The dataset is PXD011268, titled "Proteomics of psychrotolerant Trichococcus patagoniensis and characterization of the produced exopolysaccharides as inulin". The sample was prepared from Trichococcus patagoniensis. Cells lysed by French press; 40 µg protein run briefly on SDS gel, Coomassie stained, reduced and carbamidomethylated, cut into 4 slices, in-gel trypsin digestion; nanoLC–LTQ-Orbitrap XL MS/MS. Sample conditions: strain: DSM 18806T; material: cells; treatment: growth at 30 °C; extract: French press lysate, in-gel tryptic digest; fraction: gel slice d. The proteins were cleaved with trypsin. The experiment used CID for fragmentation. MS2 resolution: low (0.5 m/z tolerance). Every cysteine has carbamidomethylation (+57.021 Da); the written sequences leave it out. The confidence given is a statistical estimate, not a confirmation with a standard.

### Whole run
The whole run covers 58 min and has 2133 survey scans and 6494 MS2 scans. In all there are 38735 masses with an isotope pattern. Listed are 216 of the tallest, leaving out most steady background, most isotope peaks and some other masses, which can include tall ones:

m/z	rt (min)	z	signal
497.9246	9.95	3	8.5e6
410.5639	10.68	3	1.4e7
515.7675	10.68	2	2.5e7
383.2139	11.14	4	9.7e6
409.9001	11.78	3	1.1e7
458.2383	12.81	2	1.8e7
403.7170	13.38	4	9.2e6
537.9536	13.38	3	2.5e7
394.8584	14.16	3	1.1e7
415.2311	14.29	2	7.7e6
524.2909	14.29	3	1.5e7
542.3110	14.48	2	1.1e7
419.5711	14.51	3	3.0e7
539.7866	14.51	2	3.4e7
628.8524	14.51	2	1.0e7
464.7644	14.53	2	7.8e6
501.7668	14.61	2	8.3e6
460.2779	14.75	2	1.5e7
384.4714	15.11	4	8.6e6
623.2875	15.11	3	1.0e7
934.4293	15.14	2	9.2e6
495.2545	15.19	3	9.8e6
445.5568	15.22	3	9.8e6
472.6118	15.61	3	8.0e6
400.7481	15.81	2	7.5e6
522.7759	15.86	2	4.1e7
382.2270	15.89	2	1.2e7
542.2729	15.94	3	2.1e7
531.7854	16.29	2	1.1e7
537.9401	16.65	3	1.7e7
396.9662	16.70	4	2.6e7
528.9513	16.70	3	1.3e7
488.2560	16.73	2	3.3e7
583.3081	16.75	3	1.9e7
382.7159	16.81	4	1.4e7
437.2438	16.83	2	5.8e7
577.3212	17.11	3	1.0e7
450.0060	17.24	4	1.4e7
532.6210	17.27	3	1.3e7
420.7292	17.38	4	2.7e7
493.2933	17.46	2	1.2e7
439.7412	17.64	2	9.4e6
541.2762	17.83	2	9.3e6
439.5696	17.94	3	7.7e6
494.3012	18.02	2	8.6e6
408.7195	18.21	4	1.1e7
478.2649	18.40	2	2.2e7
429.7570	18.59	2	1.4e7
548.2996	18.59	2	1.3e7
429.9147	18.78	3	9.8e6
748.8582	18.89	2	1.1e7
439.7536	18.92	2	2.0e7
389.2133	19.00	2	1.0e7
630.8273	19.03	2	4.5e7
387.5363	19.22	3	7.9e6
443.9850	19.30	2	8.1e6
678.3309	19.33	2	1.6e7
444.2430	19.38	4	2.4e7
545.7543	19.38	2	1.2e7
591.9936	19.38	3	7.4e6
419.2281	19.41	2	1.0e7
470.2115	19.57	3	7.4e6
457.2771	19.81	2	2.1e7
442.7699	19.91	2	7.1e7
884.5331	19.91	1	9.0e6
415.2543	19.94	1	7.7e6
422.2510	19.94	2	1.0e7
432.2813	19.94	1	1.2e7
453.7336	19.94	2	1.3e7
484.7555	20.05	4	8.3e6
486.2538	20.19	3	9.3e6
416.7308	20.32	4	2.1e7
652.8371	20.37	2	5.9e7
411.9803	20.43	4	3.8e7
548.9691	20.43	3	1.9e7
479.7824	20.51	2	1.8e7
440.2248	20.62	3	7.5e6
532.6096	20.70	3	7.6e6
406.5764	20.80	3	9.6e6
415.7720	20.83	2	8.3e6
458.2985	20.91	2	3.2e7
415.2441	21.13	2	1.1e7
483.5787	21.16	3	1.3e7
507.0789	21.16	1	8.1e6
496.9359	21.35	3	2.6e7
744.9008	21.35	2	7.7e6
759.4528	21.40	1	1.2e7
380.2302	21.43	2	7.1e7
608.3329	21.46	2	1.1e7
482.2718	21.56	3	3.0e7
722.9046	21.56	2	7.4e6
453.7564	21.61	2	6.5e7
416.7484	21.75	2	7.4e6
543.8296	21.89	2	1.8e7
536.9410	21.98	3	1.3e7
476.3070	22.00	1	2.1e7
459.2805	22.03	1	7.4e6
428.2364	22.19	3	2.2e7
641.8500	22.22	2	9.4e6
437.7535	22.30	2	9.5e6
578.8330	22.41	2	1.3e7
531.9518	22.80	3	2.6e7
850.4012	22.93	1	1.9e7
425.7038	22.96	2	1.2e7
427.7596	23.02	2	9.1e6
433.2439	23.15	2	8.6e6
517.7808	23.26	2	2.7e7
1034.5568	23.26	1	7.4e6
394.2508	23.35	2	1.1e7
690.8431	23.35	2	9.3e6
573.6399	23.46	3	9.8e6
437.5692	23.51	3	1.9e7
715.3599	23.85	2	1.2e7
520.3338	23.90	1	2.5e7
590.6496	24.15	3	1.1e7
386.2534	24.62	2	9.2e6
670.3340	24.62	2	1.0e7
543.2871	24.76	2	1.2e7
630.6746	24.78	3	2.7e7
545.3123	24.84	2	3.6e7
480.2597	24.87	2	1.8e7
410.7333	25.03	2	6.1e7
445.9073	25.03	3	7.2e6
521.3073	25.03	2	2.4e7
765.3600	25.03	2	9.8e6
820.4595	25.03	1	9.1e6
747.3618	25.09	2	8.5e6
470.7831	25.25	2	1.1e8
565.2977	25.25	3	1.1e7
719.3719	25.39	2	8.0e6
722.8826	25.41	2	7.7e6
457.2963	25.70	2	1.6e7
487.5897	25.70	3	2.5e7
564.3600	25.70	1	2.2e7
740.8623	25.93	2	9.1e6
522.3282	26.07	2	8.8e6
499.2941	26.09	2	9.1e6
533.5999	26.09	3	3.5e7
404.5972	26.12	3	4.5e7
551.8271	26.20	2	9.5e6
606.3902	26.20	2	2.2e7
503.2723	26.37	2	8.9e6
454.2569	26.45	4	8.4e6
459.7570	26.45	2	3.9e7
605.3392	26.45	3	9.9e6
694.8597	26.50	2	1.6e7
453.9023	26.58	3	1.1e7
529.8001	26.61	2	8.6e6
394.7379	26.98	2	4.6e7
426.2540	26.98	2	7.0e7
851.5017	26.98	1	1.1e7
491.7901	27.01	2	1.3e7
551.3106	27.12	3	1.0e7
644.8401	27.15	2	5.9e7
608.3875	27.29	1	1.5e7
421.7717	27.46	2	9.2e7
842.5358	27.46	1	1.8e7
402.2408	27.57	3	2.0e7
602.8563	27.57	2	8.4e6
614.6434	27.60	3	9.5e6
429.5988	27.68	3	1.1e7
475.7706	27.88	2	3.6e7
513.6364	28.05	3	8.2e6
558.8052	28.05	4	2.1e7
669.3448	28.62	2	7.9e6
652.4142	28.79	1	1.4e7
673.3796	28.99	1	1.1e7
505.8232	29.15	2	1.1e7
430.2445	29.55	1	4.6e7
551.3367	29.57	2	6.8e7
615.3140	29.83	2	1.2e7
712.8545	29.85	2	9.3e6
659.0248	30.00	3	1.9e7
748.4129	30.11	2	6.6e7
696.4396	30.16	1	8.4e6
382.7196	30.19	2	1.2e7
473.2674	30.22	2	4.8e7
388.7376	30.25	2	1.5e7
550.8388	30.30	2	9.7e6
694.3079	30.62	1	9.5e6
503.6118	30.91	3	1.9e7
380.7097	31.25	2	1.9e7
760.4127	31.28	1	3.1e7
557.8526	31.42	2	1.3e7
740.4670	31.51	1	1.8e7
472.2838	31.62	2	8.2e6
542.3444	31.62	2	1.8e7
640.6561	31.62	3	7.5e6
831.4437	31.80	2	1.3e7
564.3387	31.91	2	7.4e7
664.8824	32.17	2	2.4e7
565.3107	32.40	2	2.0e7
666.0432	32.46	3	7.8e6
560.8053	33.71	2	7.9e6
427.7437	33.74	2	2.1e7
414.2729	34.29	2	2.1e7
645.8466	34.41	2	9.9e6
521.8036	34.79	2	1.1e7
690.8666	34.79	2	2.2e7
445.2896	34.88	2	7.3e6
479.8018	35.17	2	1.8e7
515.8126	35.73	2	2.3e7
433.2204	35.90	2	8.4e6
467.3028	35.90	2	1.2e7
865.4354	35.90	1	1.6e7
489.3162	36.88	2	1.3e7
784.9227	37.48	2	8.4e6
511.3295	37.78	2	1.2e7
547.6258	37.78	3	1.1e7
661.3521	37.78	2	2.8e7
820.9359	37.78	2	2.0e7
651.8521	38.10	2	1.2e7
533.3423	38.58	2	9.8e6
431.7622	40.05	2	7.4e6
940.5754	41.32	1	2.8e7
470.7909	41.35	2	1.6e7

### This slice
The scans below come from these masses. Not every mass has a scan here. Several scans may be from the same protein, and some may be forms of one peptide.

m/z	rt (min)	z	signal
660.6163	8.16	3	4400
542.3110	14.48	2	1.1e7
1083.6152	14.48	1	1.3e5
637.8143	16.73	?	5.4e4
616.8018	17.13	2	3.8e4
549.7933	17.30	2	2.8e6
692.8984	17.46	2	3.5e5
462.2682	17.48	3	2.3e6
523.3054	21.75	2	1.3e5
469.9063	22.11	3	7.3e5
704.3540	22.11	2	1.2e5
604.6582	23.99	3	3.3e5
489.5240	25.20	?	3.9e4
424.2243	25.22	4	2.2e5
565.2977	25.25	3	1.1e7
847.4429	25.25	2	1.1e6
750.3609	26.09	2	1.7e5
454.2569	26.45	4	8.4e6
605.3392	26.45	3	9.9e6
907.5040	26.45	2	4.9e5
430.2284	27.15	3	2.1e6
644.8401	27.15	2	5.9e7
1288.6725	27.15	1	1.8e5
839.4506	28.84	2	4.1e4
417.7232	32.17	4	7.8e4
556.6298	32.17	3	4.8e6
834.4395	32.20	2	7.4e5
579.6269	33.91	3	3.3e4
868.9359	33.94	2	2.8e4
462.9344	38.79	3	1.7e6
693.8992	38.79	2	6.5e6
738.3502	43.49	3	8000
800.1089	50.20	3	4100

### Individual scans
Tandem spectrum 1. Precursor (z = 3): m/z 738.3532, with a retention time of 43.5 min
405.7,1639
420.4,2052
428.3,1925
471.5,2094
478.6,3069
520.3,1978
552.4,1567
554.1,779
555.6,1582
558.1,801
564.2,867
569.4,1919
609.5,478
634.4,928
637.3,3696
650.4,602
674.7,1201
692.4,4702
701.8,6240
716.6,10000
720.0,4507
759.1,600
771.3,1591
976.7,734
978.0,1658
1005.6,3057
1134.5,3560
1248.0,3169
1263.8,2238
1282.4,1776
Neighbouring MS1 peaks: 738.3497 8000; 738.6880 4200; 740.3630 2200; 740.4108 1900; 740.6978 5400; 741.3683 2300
Leading candidate: unknown

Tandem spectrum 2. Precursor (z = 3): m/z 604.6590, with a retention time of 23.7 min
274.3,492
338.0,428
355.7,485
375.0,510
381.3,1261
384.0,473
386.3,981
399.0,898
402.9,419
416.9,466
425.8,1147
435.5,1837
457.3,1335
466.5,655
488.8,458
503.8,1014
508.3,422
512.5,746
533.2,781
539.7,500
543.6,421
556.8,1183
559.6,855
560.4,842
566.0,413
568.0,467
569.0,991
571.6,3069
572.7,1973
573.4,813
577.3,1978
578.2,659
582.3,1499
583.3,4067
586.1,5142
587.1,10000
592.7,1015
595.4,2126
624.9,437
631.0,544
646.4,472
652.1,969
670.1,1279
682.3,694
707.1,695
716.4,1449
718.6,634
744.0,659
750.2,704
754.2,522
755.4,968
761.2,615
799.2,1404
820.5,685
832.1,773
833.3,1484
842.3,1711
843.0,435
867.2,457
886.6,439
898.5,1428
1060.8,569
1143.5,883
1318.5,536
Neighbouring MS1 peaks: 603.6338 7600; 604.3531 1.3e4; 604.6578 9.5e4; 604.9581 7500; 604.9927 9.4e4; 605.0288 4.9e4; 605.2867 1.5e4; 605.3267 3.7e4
Leading candidate: KSLIEVPM(ox)SESTIPHK
ID confidence: near certain, 99%
Source protein: Small ribosomal subunit protein uS5 (rpsE, A0A2T5IP79)
Peak identities: y10++ or b5 571.6, y5 595.4, y5-H2O 577.3, y15++ 842.3, b13++ 716.4, y8 898.5, y14++ 799.2, y3 381.3, b10-H2O++ 556.8, y6 682.3, y5-H2O isotope 578.2, b10++ 566.0

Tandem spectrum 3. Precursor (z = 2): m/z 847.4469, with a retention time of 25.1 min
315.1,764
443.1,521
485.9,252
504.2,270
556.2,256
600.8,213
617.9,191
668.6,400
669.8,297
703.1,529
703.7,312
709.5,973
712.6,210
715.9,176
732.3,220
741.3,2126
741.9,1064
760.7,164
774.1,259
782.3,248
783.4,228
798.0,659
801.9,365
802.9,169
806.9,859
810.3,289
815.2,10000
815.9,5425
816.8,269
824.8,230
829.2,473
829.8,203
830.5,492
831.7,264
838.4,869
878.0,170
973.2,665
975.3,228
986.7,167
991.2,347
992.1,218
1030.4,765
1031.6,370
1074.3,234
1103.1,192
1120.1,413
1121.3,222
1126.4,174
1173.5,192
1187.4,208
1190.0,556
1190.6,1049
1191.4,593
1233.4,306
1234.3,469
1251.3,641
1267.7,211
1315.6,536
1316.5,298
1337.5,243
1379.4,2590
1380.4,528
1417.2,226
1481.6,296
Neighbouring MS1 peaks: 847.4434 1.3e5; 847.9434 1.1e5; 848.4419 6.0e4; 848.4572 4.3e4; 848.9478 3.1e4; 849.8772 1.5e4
Leading candidate: VIGSFCGGNVM(ox)LKPAK
ID confidence: near certain, 99%
Source protein: Small ribosomal subunit protein uS5 (rpsE, A0A2T5IP79)
Peak identities: b13 1379.4, y14++ 741.3, y11 1190.6, precursor-H2O++ 838.4, y10 1030.4, y3 315.1, b12 1251.3, y11 isotope 1191.4, b13 isotope 1380.4, y4 443.1, b12-NH3 1234.3, y10 isotope 1031.6, b10 991.2, b12-H2O 1233.4, y14 1481.6, b5 504.2, y5 556.2, b5-H2O 485.9, y12 1337.5, b10 isotope 992.1

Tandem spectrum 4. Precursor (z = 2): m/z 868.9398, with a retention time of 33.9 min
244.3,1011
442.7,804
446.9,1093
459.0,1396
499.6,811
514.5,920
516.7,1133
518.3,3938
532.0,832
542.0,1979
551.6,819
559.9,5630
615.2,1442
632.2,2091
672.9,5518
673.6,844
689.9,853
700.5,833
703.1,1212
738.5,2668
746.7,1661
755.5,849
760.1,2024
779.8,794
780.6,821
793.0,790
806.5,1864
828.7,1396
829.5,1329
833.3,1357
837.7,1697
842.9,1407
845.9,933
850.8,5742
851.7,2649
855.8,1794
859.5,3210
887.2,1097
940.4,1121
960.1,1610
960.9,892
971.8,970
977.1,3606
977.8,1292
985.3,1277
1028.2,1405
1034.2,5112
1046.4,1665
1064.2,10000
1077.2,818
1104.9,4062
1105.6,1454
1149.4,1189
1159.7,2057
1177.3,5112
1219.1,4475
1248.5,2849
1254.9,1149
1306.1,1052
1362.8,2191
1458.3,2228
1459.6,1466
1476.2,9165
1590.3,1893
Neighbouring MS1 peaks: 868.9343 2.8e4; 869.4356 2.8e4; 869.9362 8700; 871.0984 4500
Leading candidate: IIDFALSNCANSGINK
ID confidence: near certain, 99%
Source protein: Nucleotidyltransferase-like protein (C8U37_105118, A0A2T5IN68)
Peak identities: y10 1064.2, b5 559.9, b6 672.9, b9 1034.2, y11 1177.3, b11 1219.1, y5 518.3, y9 977.1, precursor-H2O++ 859.5, y12 1248.5, b14-H2O 1458.3, y6 632.2, b7 760.1, b5-H2O 542.0, y9-NH3 960.1, y7 703.1, b12 1306.1, y9-NH3 isotope 960.9, y14++ 755.5, a5 532.0

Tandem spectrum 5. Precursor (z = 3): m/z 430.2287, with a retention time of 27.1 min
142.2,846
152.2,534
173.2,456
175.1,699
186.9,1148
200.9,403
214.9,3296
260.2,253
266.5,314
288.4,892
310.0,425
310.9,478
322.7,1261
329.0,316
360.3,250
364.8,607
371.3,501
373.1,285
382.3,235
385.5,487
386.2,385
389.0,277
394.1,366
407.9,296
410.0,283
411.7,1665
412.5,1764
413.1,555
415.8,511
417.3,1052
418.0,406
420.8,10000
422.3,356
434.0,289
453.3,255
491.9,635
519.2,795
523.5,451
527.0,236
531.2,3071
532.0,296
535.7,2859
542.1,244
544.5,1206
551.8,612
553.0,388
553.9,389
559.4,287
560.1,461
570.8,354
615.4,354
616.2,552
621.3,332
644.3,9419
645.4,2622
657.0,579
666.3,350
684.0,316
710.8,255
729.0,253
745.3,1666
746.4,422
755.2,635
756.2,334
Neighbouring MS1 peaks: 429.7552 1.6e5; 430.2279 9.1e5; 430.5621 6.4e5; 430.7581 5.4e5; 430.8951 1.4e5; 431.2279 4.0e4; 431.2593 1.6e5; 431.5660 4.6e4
Leading candidate: SLGSNTPINMVR
ID confidence: very likely, 90%
Source protein: Small ribosomal subunit protein uS5 (rpsE, A0A2T5IP79)
Peak identities: y10-H2O++ 535.7, y10++ 544.5, y4 519.2, y1 175.1, b6 560.1

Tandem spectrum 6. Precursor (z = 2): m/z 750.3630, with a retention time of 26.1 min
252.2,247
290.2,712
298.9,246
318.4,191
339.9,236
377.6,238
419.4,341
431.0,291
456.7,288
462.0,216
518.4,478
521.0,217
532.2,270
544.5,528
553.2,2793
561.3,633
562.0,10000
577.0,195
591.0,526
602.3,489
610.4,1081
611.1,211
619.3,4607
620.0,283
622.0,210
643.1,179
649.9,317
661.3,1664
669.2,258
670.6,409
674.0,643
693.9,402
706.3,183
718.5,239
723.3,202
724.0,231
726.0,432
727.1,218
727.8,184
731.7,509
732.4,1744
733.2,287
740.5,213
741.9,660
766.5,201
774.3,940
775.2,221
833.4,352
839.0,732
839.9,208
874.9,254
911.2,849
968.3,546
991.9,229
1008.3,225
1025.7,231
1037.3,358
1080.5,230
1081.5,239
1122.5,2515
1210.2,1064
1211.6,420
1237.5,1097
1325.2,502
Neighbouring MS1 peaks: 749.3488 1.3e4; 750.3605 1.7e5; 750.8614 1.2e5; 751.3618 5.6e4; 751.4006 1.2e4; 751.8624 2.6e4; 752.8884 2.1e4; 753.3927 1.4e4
Leading candidate: YVDPNHIELEDR
ID confidence: near certain, 99%
Source protein: Small ribosomal subunit protein uS5 (rpsE, A0A2T5IP79)
Peak identities: y9++ 562.0, y10++ 619.3, y9-H2O++ or y9-NH3++ 553.2, y9 1122.5, y5 661.3, y10 1237.5, y10-H2O++ 610.4, b10 1210.2, y6 774.3, y7 911.2, b8 968.3, y4 532.2, b9 1081.5, y8-NH3 1008.3, y6 isotope 775.2, y5-H2O 643.1

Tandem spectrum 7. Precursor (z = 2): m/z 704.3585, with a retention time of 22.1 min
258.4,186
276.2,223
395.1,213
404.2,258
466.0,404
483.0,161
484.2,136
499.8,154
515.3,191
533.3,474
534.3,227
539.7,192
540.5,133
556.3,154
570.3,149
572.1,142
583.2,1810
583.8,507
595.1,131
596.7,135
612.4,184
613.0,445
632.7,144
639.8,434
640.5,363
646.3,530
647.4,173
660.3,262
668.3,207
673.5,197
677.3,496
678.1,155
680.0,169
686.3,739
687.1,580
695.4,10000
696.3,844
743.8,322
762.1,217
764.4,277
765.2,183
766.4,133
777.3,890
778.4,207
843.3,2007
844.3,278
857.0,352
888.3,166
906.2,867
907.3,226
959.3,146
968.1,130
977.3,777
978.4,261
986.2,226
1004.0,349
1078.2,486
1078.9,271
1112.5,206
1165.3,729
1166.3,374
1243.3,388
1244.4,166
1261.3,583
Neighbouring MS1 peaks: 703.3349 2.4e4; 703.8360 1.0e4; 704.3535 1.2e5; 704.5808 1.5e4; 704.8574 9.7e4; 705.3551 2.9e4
Leading candidate: ELSTAEMIEKEK
ID confidence: near certain, 99%
Source protein: Large ribosomal subunit protein uL29 (rpmC, A0A2T5IP75)
Peak identities: precursor-H2O++ 695.4, y10++ 583.2, y6 777.3, y7 906.2, y8 977.3, y10 1165.3, b11 1261.3, y5 646.3, y9 1078.2, b6-H2O 613.0, y11++ 639.8, b11-H2O 1243.3, y10 isotope 1166.3, y8 isotope 978.4, y3 404.2, y7 isotope 907.3, b9-H2O 986.2, b7 762.1, y6 isotope 778.4, y5 isotope 647.4

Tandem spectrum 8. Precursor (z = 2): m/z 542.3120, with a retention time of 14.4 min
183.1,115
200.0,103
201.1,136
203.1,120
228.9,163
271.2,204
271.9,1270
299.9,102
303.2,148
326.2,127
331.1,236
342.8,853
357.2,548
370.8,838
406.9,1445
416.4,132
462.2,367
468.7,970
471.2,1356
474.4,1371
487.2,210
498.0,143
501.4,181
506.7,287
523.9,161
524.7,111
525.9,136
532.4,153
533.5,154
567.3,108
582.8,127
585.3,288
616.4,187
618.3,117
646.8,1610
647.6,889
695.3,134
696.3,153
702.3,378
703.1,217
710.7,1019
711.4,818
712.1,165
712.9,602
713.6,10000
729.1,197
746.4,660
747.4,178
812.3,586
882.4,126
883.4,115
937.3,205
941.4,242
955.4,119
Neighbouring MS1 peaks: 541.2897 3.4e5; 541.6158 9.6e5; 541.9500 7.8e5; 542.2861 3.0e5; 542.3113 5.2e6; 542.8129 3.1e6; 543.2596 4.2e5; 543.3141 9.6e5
Leading candidate: AAEVPEAIRK
ID confidence: near certain, 99%
Source protein: Small ribosomal subunit protein uS5 (rpsE, A0A2T5IP79)
Peak identities: y6 713.6, y7++ 406.9, y8++ 471.2, b3 271.9, b4 370.8, y7 812.3, y6++ 357.2, y8-H2O++ 462.2, y9++ 506.7, y8 941.4, y4 487.2, b9 937.3

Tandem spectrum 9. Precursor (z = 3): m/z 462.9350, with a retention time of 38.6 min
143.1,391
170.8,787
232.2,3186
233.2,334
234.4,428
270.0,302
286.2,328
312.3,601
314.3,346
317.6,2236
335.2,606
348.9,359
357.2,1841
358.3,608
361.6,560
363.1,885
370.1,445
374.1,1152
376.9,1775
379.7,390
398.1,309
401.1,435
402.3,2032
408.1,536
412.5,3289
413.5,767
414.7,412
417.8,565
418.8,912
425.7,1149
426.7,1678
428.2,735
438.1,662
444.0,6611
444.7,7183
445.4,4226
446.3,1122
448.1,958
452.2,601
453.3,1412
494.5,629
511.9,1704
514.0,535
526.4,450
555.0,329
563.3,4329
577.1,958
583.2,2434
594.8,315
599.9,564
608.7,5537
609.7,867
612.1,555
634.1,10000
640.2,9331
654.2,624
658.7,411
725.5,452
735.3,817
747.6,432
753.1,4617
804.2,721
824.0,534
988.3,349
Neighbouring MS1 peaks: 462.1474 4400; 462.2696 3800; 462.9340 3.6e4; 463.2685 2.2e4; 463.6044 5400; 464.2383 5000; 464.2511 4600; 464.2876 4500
Leading candidate: AVVELAGIADITSK
ID confidence: near certain, 99%
Source protein: Small ribosomal subunit protein uS5 (rpsE, A0A2T5IP79)
Peak identities: y6 634.1, b7 640.2, y12++ 608.7, y5 563.3, b9++ 412.5, b6 583.2, y6++ 317.6, b8++ 376.9, y7++ 374.1, y4 448.1, b12++ 577.1, b8-H2O 735.3, y9++ 438.1, y10++ 494.5, b3 270.0

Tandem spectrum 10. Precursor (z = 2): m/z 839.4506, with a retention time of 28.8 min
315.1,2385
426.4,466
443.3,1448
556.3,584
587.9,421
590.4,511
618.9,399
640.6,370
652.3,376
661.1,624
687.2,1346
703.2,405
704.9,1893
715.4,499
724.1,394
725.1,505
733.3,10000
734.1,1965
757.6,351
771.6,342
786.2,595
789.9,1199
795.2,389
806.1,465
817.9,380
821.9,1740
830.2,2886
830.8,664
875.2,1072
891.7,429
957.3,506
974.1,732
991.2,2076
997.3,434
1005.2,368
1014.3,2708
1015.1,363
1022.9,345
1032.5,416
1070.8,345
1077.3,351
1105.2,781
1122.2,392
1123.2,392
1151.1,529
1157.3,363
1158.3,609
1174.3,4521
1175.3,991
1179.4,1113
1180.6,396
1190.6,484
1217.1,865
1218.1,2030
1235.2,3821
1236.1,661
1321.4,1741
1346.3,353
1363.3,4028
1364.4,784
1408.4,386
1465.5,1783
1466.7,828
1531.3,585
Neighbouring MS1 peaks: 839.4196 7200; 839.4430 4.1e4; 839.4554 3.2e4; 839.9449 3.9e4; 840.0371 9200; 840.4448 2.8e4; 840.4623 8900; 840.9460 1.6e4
Compared with scan 3, this peptide measures about 15.99 Da lighter. The peaks in common include scan 3's b10, y3, y4 and y5. Shifted by that mass: that scan's b12 to 1235.2, b13 to 1363.3, y10 to 1014.3, y11 to 1174.3, y12 to 1321.4.
Leading candidate: VIGSFCGGNVMLKPAK
ID confidence: near certain, 99%
Source protein: Small ribosomal subunit protein uS5 (rpsE, A0A2T5IP79)
Peak identities: y14++ 733.3, y11 1174.3, b13 1363.3, b12 1235.2, precursor-H2O++ 830.2, y10 1014.3, y3 315.1, b10 991.2, y13++ 704.9, y14 1465.5, y12 1321.4, y4 443.3, y6 687.2, y15++ 789.9, b9-NH3 875.2, y11 isotope 1175.3, y14 isotope 1466.7, b13 isotope 1364.4, b11-NH3 1105.2, b10-NH3 974.1, b12 isotope 1236.1, y12++ 661.1, y7 786.2, y5 556.3, y9 957.3, y10-NH3 997.3, b7-H2O 703.2, b11 1122.2, y13 1408.4, y11-NH3 1157.3, y10 isotope 1015.1, b13-NH3 1346.3

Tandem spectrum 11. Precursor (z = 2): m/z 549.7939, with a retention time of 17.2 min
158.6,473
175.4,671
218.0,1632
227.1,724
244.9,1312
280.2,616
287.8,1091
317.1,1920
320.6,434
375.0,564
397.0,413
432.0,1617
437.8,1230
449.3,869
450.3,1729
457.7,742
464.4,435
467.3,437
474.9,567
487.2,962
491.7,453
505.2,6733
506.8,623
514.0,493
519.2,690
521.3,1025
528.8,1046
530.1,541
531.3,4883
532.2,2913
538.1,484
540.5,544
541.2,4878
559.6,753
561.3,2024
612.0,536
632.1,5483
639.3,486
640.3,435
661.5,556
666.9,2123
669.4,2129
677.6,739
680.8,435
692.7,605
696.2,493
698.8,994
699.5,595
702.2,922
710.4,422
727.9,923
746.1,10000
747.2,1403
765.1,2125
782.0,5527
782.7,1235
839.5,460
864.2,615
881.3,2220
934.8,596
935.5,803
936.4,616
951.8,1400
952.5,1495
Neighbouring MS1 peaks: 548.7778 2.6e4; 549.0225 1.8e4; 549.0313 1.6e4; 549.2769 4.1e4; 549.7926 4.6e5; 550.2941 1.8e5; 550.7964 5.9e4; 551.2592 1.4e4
Leading candidate: (pyro)-QLKNAEDVAK
ID confidence: near certain, 99%
Source protein: Small ribosomal subunit protein uS5 (rpsE, A0A2T5IP79)
Peak identities: y7 746.1, b7 782.0, y6 632.1, b8 881.3, b7-NH3 765.1, b6 666.9, y5 561.3, y3 317.1, y2 218.0, y4 432.0, b9 952.5, y7 isotope 747.2, y8++ 437.8, b4-H2O 449.3, b8-NH3 864.2, a6 639.3, b5 538.1

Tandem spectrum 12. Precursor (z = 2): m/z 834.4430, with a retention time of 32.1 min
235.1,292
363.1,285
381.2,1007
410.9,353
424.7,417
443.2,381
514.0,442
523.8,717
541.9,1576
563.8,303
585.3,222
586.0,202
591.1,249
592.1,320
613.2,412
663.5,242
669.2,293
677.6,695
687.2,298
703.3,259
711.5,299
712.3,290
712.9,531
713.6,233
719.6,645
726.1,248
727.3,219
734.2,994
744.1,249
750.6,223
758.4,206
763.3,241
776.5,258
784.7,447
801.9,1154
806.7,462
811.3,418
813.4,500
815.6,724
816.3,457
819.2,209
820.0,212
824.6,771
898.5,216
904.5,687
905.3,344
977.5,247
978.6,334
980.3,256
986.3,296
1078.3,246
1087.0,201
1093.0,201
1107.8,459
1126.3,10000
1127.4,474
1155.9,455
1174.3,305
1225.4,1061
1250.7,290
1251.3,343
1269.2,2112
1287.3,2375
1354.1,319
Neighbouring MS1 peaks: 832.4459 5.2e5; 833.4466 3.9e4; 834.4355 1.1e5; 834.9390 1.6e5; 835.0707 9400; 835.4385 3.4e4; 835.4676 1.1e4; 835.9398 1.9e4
Leading candidate: SLIEVPMSESTIPHK
ID confidence: near certain, 99%
Source protein: Small ribosomal subunit protein uS5 (rpsE, A0A2T5IP79)
Peak identities: y10 1126.3, b12 1287.3, b12-H2O 1269.2, b5 541.9, y11 1225.4, y3 381.2, y13++ 734.2, y12++ 677.6, y10 isotope 1127.4, a5 514.0, y7 811.3, b4 443.2, b11 1174.3, b9 986.3, y3-H2O 363.1

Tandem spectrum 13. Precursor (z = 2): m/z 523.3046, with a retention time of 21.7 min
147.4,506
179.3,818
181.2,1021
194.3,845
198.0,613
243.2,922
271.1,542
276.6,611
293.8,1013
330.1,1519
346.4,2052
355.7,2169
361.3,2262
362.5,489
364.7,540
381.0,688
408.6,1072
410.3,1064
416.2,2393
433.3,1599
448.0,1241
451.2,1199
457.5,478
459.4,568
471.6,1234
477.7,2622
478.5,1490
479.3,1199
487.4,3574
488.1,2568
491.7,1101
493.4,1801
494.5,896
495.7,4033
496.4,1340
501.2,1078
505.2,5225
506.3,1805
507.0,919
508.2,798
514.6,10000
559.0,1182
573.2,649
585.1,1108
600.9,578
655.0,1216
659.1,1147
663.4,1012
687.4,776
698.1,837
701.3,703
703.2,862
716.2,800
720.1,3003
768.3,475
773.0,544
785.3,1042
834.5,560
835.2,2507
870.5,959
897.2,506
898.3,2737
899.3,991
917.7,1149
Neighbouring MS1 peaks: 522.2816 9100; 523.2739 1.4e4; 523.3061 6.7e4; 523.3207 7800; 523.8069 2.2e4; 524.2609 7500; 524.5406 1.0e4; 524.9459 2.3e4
Leading candidate: no reliable match

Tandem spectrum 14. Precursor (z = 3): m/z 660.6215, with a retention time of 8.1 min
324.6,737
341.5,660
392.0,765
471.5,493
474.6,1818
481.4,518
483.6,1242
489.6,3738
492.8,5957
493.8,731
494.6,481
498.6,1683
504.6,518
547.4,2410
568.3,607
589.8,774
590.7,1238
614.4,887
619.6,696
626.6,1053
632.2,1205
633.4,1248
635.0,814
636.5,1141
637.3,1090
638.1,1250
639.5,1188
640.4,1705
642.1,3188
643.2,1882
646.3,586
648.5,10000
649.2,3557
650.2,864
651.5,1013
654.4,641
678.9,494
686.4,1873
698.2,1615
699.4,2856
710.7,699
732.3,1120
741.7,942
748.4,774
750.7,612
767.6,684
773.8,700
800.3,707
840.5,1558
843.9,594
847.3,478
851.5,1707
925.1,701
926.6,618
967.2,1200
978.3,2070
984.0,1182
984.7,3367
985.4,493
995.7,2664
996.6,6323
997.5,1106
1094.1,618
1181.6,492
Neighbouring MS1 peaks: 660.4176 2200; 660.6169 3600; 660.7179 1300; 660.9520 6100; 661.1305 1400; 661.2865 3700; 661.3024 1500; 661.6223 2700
Leading candidate: unassigned

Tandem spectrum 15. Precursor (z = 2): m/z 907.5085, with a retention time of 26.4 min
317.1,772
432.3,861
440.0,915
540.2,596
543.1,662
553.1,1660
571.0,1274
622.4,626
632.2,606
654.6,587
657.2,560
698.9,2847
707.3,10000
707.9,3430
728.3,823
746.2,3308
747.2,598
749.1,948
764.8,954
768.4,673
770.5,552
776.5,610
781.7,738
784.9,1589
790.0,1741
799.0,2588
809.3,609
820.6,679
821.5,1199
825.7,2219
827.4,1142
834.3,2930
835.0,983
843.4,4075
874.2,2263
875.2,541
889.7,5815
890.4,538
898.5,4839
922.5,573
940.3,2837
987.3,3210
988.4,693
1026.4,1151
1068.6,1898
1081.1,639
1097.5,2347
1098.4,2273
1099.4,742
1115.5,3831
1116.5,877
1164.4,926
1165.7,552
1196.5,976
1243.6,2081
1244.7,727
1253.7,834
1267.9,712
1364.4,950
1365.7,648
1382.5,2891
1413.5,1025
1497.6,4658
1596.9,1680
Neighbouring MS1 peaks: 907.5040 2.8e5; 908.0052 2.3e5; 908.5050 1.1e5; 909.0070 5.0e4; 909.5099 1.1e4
Compared with scan 11, the neutral mass is about 715.43 Da heavier. The peaks in common include scan 11's y3, y6 and y7. Shifted by that mass: scan 11's b5 to 1253.7 (b12 here), b6 to 1382.5 (b13 here), b7 to 1497.6 (b14 here).
Leading candidate: ATIDGLKQLKNAEDVAK
ID confidence: near certain, 99%
Source protein: Small ribosomal subunit protein uS5 (rpsE, A0A2T5IP79)
Peak identities: y13++ 707.3, precursor-H2O++ 898.5, b14 1497.6, y10 1115.5, y7 746.2, y9 987.3, b16++ 834.3, b13 1382.5, b9 940.3, b15++ 799.0, y8 874.2, y11 1243.6, b6-H2O 553.1, b6 571.0, y15++ 821.5, b8 827.4, y13 1413.5, y14++ 764.8, b11-H2O 1164.4, b5-H2O 440.0, y10 isotope 1116.5, b12 1253.7, y7-H2O 728.3, y3 317.1, y11 isotope 1244.7, y9 isotope 988.4, y11++ 622.4, b8-H2O 809.3, y6 632.2, y7 isotope 747.2, b9-H2O 922.5, y8 isotope 875.2

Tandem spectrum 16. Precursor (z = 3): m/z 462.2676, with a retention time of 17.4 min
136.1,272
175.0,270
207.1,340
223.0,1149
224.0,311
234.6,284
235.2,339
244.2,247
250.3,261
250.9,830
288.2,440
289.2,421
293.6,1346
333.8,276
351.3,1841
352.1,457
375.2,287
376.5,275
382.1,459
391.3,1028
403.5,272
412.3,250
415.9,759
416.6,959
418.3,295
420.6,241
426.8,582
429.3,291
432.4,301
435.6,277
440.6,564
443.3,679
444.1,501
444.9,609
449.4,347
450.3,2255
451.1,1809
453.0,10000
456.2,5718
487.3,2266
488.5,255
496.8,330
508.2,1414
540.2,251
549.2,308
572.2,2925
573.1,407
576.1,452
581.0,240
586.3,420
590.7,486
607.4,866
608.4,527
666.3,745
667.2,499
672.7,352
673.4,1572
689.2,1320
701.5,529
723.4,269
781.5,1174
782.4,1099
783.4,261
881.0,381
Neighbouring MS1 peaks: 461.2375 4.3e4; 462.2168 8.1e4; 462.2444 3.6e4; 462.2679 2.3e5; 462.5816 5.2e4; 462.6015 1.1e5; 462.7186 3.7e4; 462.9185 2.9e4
Leading candidate: QLKNAEDVAKLR
ID confidence: near certain, 99%
Source protein: Small ribosomal subunit protein uS5 (rpsE, A0A2T5IP79)
Peak identities: y10++ 572.2, y4 487.3, y6++ 351.3, y9++ 508.2, y5++ 293.6, b7-H2O++ 391.3, y7++ 415.9, y6 701.5, y2 288.2, y1 175.0, y4 isotope 488.5

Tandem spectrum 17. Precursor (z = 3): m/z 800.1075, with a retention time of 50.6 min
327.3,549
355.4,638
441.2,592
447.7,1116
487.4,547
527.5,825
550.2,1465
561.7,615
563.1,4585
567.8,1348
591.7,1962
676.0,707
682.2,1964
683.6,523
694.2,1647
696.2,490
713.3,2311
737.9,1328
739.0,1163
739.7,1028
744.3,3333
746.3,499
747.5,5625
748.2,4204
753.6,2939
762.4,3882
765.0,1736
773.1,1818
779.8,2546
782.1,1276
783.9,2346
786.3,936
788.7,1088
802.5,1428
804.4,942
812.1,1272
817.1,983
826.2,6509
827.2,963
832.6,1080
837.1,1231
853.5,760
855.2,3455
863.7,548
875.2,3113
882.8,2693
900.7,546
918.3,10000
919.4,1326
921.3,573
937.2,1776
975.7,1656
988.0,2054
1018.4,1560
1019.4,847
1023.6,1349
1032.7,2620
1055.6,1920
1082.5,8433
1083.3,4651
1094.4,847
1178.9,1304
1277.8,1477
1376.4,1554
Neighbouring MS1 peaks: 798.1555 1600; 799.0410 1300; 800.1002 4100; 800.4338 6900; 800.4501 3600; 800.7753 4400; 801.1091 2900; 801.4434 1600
Against scan 9, this peptide measures about 1011.52 Da heavier. Shared peaks include scan 9's y5. Shifted by that mass, divided by the ion's charge: scan 9's b8++ to 882.8 (b20++ here), b9++ to 918.3 (b21++ here).
Leading candidate: SGSGVSAGGPVRAVVELAGIADITSK
ID confidence: very likely, 90%
Source protein: Small ribosomal subunit protein uS5 (rpsE, A0A2T5IP79)
Peak identities: b21++ 918.3, b19++ 826.2, y7 747.5, y5 563.1, b17++ 762.4, y9 875.2, b20++ 882.8, b23++ 1032.7, b14++ 591.7, y22++ 1055.6, b22++ 975.7, y14++ 694.2, b18-H2O++ 788.7, y8 804.4, y8-H2O 786.3

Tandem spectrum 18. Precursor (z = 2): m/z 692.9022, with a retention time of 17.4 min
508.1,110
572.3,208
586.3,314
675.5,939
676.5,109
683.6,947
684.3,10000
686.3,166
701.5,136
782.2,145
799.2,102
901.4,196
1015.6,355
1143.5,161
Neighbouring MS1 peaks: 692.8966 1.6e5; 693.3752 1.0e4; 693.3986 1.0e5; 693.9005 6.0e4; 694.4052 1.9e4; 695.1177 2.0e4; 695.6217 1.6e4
Leading candidate: QLKNAEDVAKLR
ID confidence: very likely, 90%
Source protein: Small ribosomal subunit protein uS5 (rpsE, A0A2T5IP79)
Peak identities: precursor-H2O++ 683.6, y9 1015.6, y5 586.3, y10++ 572.3

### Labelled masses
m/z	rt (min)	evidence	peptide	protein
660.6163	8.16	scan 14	unlabelled	-
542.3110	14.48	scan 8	AAEVPEAIRK	rpsE
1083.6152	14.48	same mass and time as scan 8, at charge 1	AAEVPEAIRK	rpsE
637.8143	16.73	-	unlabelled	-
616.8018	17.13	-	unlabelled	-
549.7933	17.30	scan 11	(pyro)-QLKNAEDVAK	rpsE
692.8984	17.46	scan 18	QLKNAEDVAKLR	rpsE
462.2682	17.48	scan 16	QLKNAEDVAKLR	rpsE
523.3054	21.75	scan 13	unlabelled	-
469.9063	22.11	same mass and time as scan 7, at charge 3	ELSTAEMIEKEK	rpmC
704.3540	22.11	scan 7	ELSTAEMIEKEK	rpmC
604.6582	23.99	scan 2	KSLIEVPM(ox)SESTIPHK	rpsE
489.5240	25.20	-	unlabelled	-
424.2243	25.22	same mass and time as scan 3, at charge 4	VIGSFCGGNVM(ox)LKPAK	rpsE
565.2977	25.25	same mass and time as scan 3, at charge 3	VIGSFCGGNVM(ox)LKPAK	rpsE
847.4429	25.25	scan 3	VIGSFCGGNVM(ox)LKPAK	rpsE
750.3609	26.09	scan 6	YVDPNHIELEDR	rpsE
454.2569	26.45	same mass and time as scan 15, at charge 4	ATIDGLKQLKNAEDVAK	rpsE
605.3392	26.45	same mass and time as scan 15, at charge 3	ATIDGLKQLKNAEDVAK	rpsE
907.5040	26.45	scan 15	ATIDGLKQLKNAEDVAK	rpsE
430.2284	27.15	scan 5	SLGSNTPINMVR	rpsE
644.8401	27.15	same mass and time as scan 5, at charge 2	SLGSNTPINMVR	rpsE
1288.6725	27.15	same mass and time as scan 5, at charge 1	SLGSNTPINMVR	rpsE
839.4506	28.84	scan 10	VIGSFCGGNVMLKPAK	rpsE
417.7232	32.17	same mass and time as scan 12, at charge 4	SLIEVPMSESTIPHK	rpsE
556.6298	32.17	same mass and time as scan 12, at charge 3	SLIEVPMSESTIPHK	rpsE
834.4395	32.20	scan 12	SLIEVPMSESTIPHK	rpsE
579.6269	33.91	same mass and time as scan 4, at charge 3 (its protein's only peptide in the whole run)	IIDFALSNCANSGINK	Nucleotidyltransferase-like protein (A0A2T5IN68) (rests on one peptide)
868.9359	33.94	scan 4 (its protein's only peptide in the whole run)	IIDFALSNCANSGINK	Nucleotidyltransferase-like protein (A0A2T5IN68) (rests on one peptide)
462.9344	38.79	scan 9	AVVELAGIADITSK	rpsE
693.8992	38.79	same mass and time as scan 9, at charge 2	AVVELAGIADITSK	rpsE
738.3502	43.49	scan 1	unlabelled	-
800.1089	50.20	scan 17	SGSGVSAGGPVRAVVELAGIADITSK	rpsE

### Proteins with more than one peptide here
- Scans 2, 3, 5, 6, 8, 9, 10, 11, 12, 15, 16, 17 and 18: 11 peptides of Small ribosomal subunit protein uS5 (rpsE, A0A2T5IP79). These scans cover residues 3-14, 53-62 and 69-157 of its 166 residues.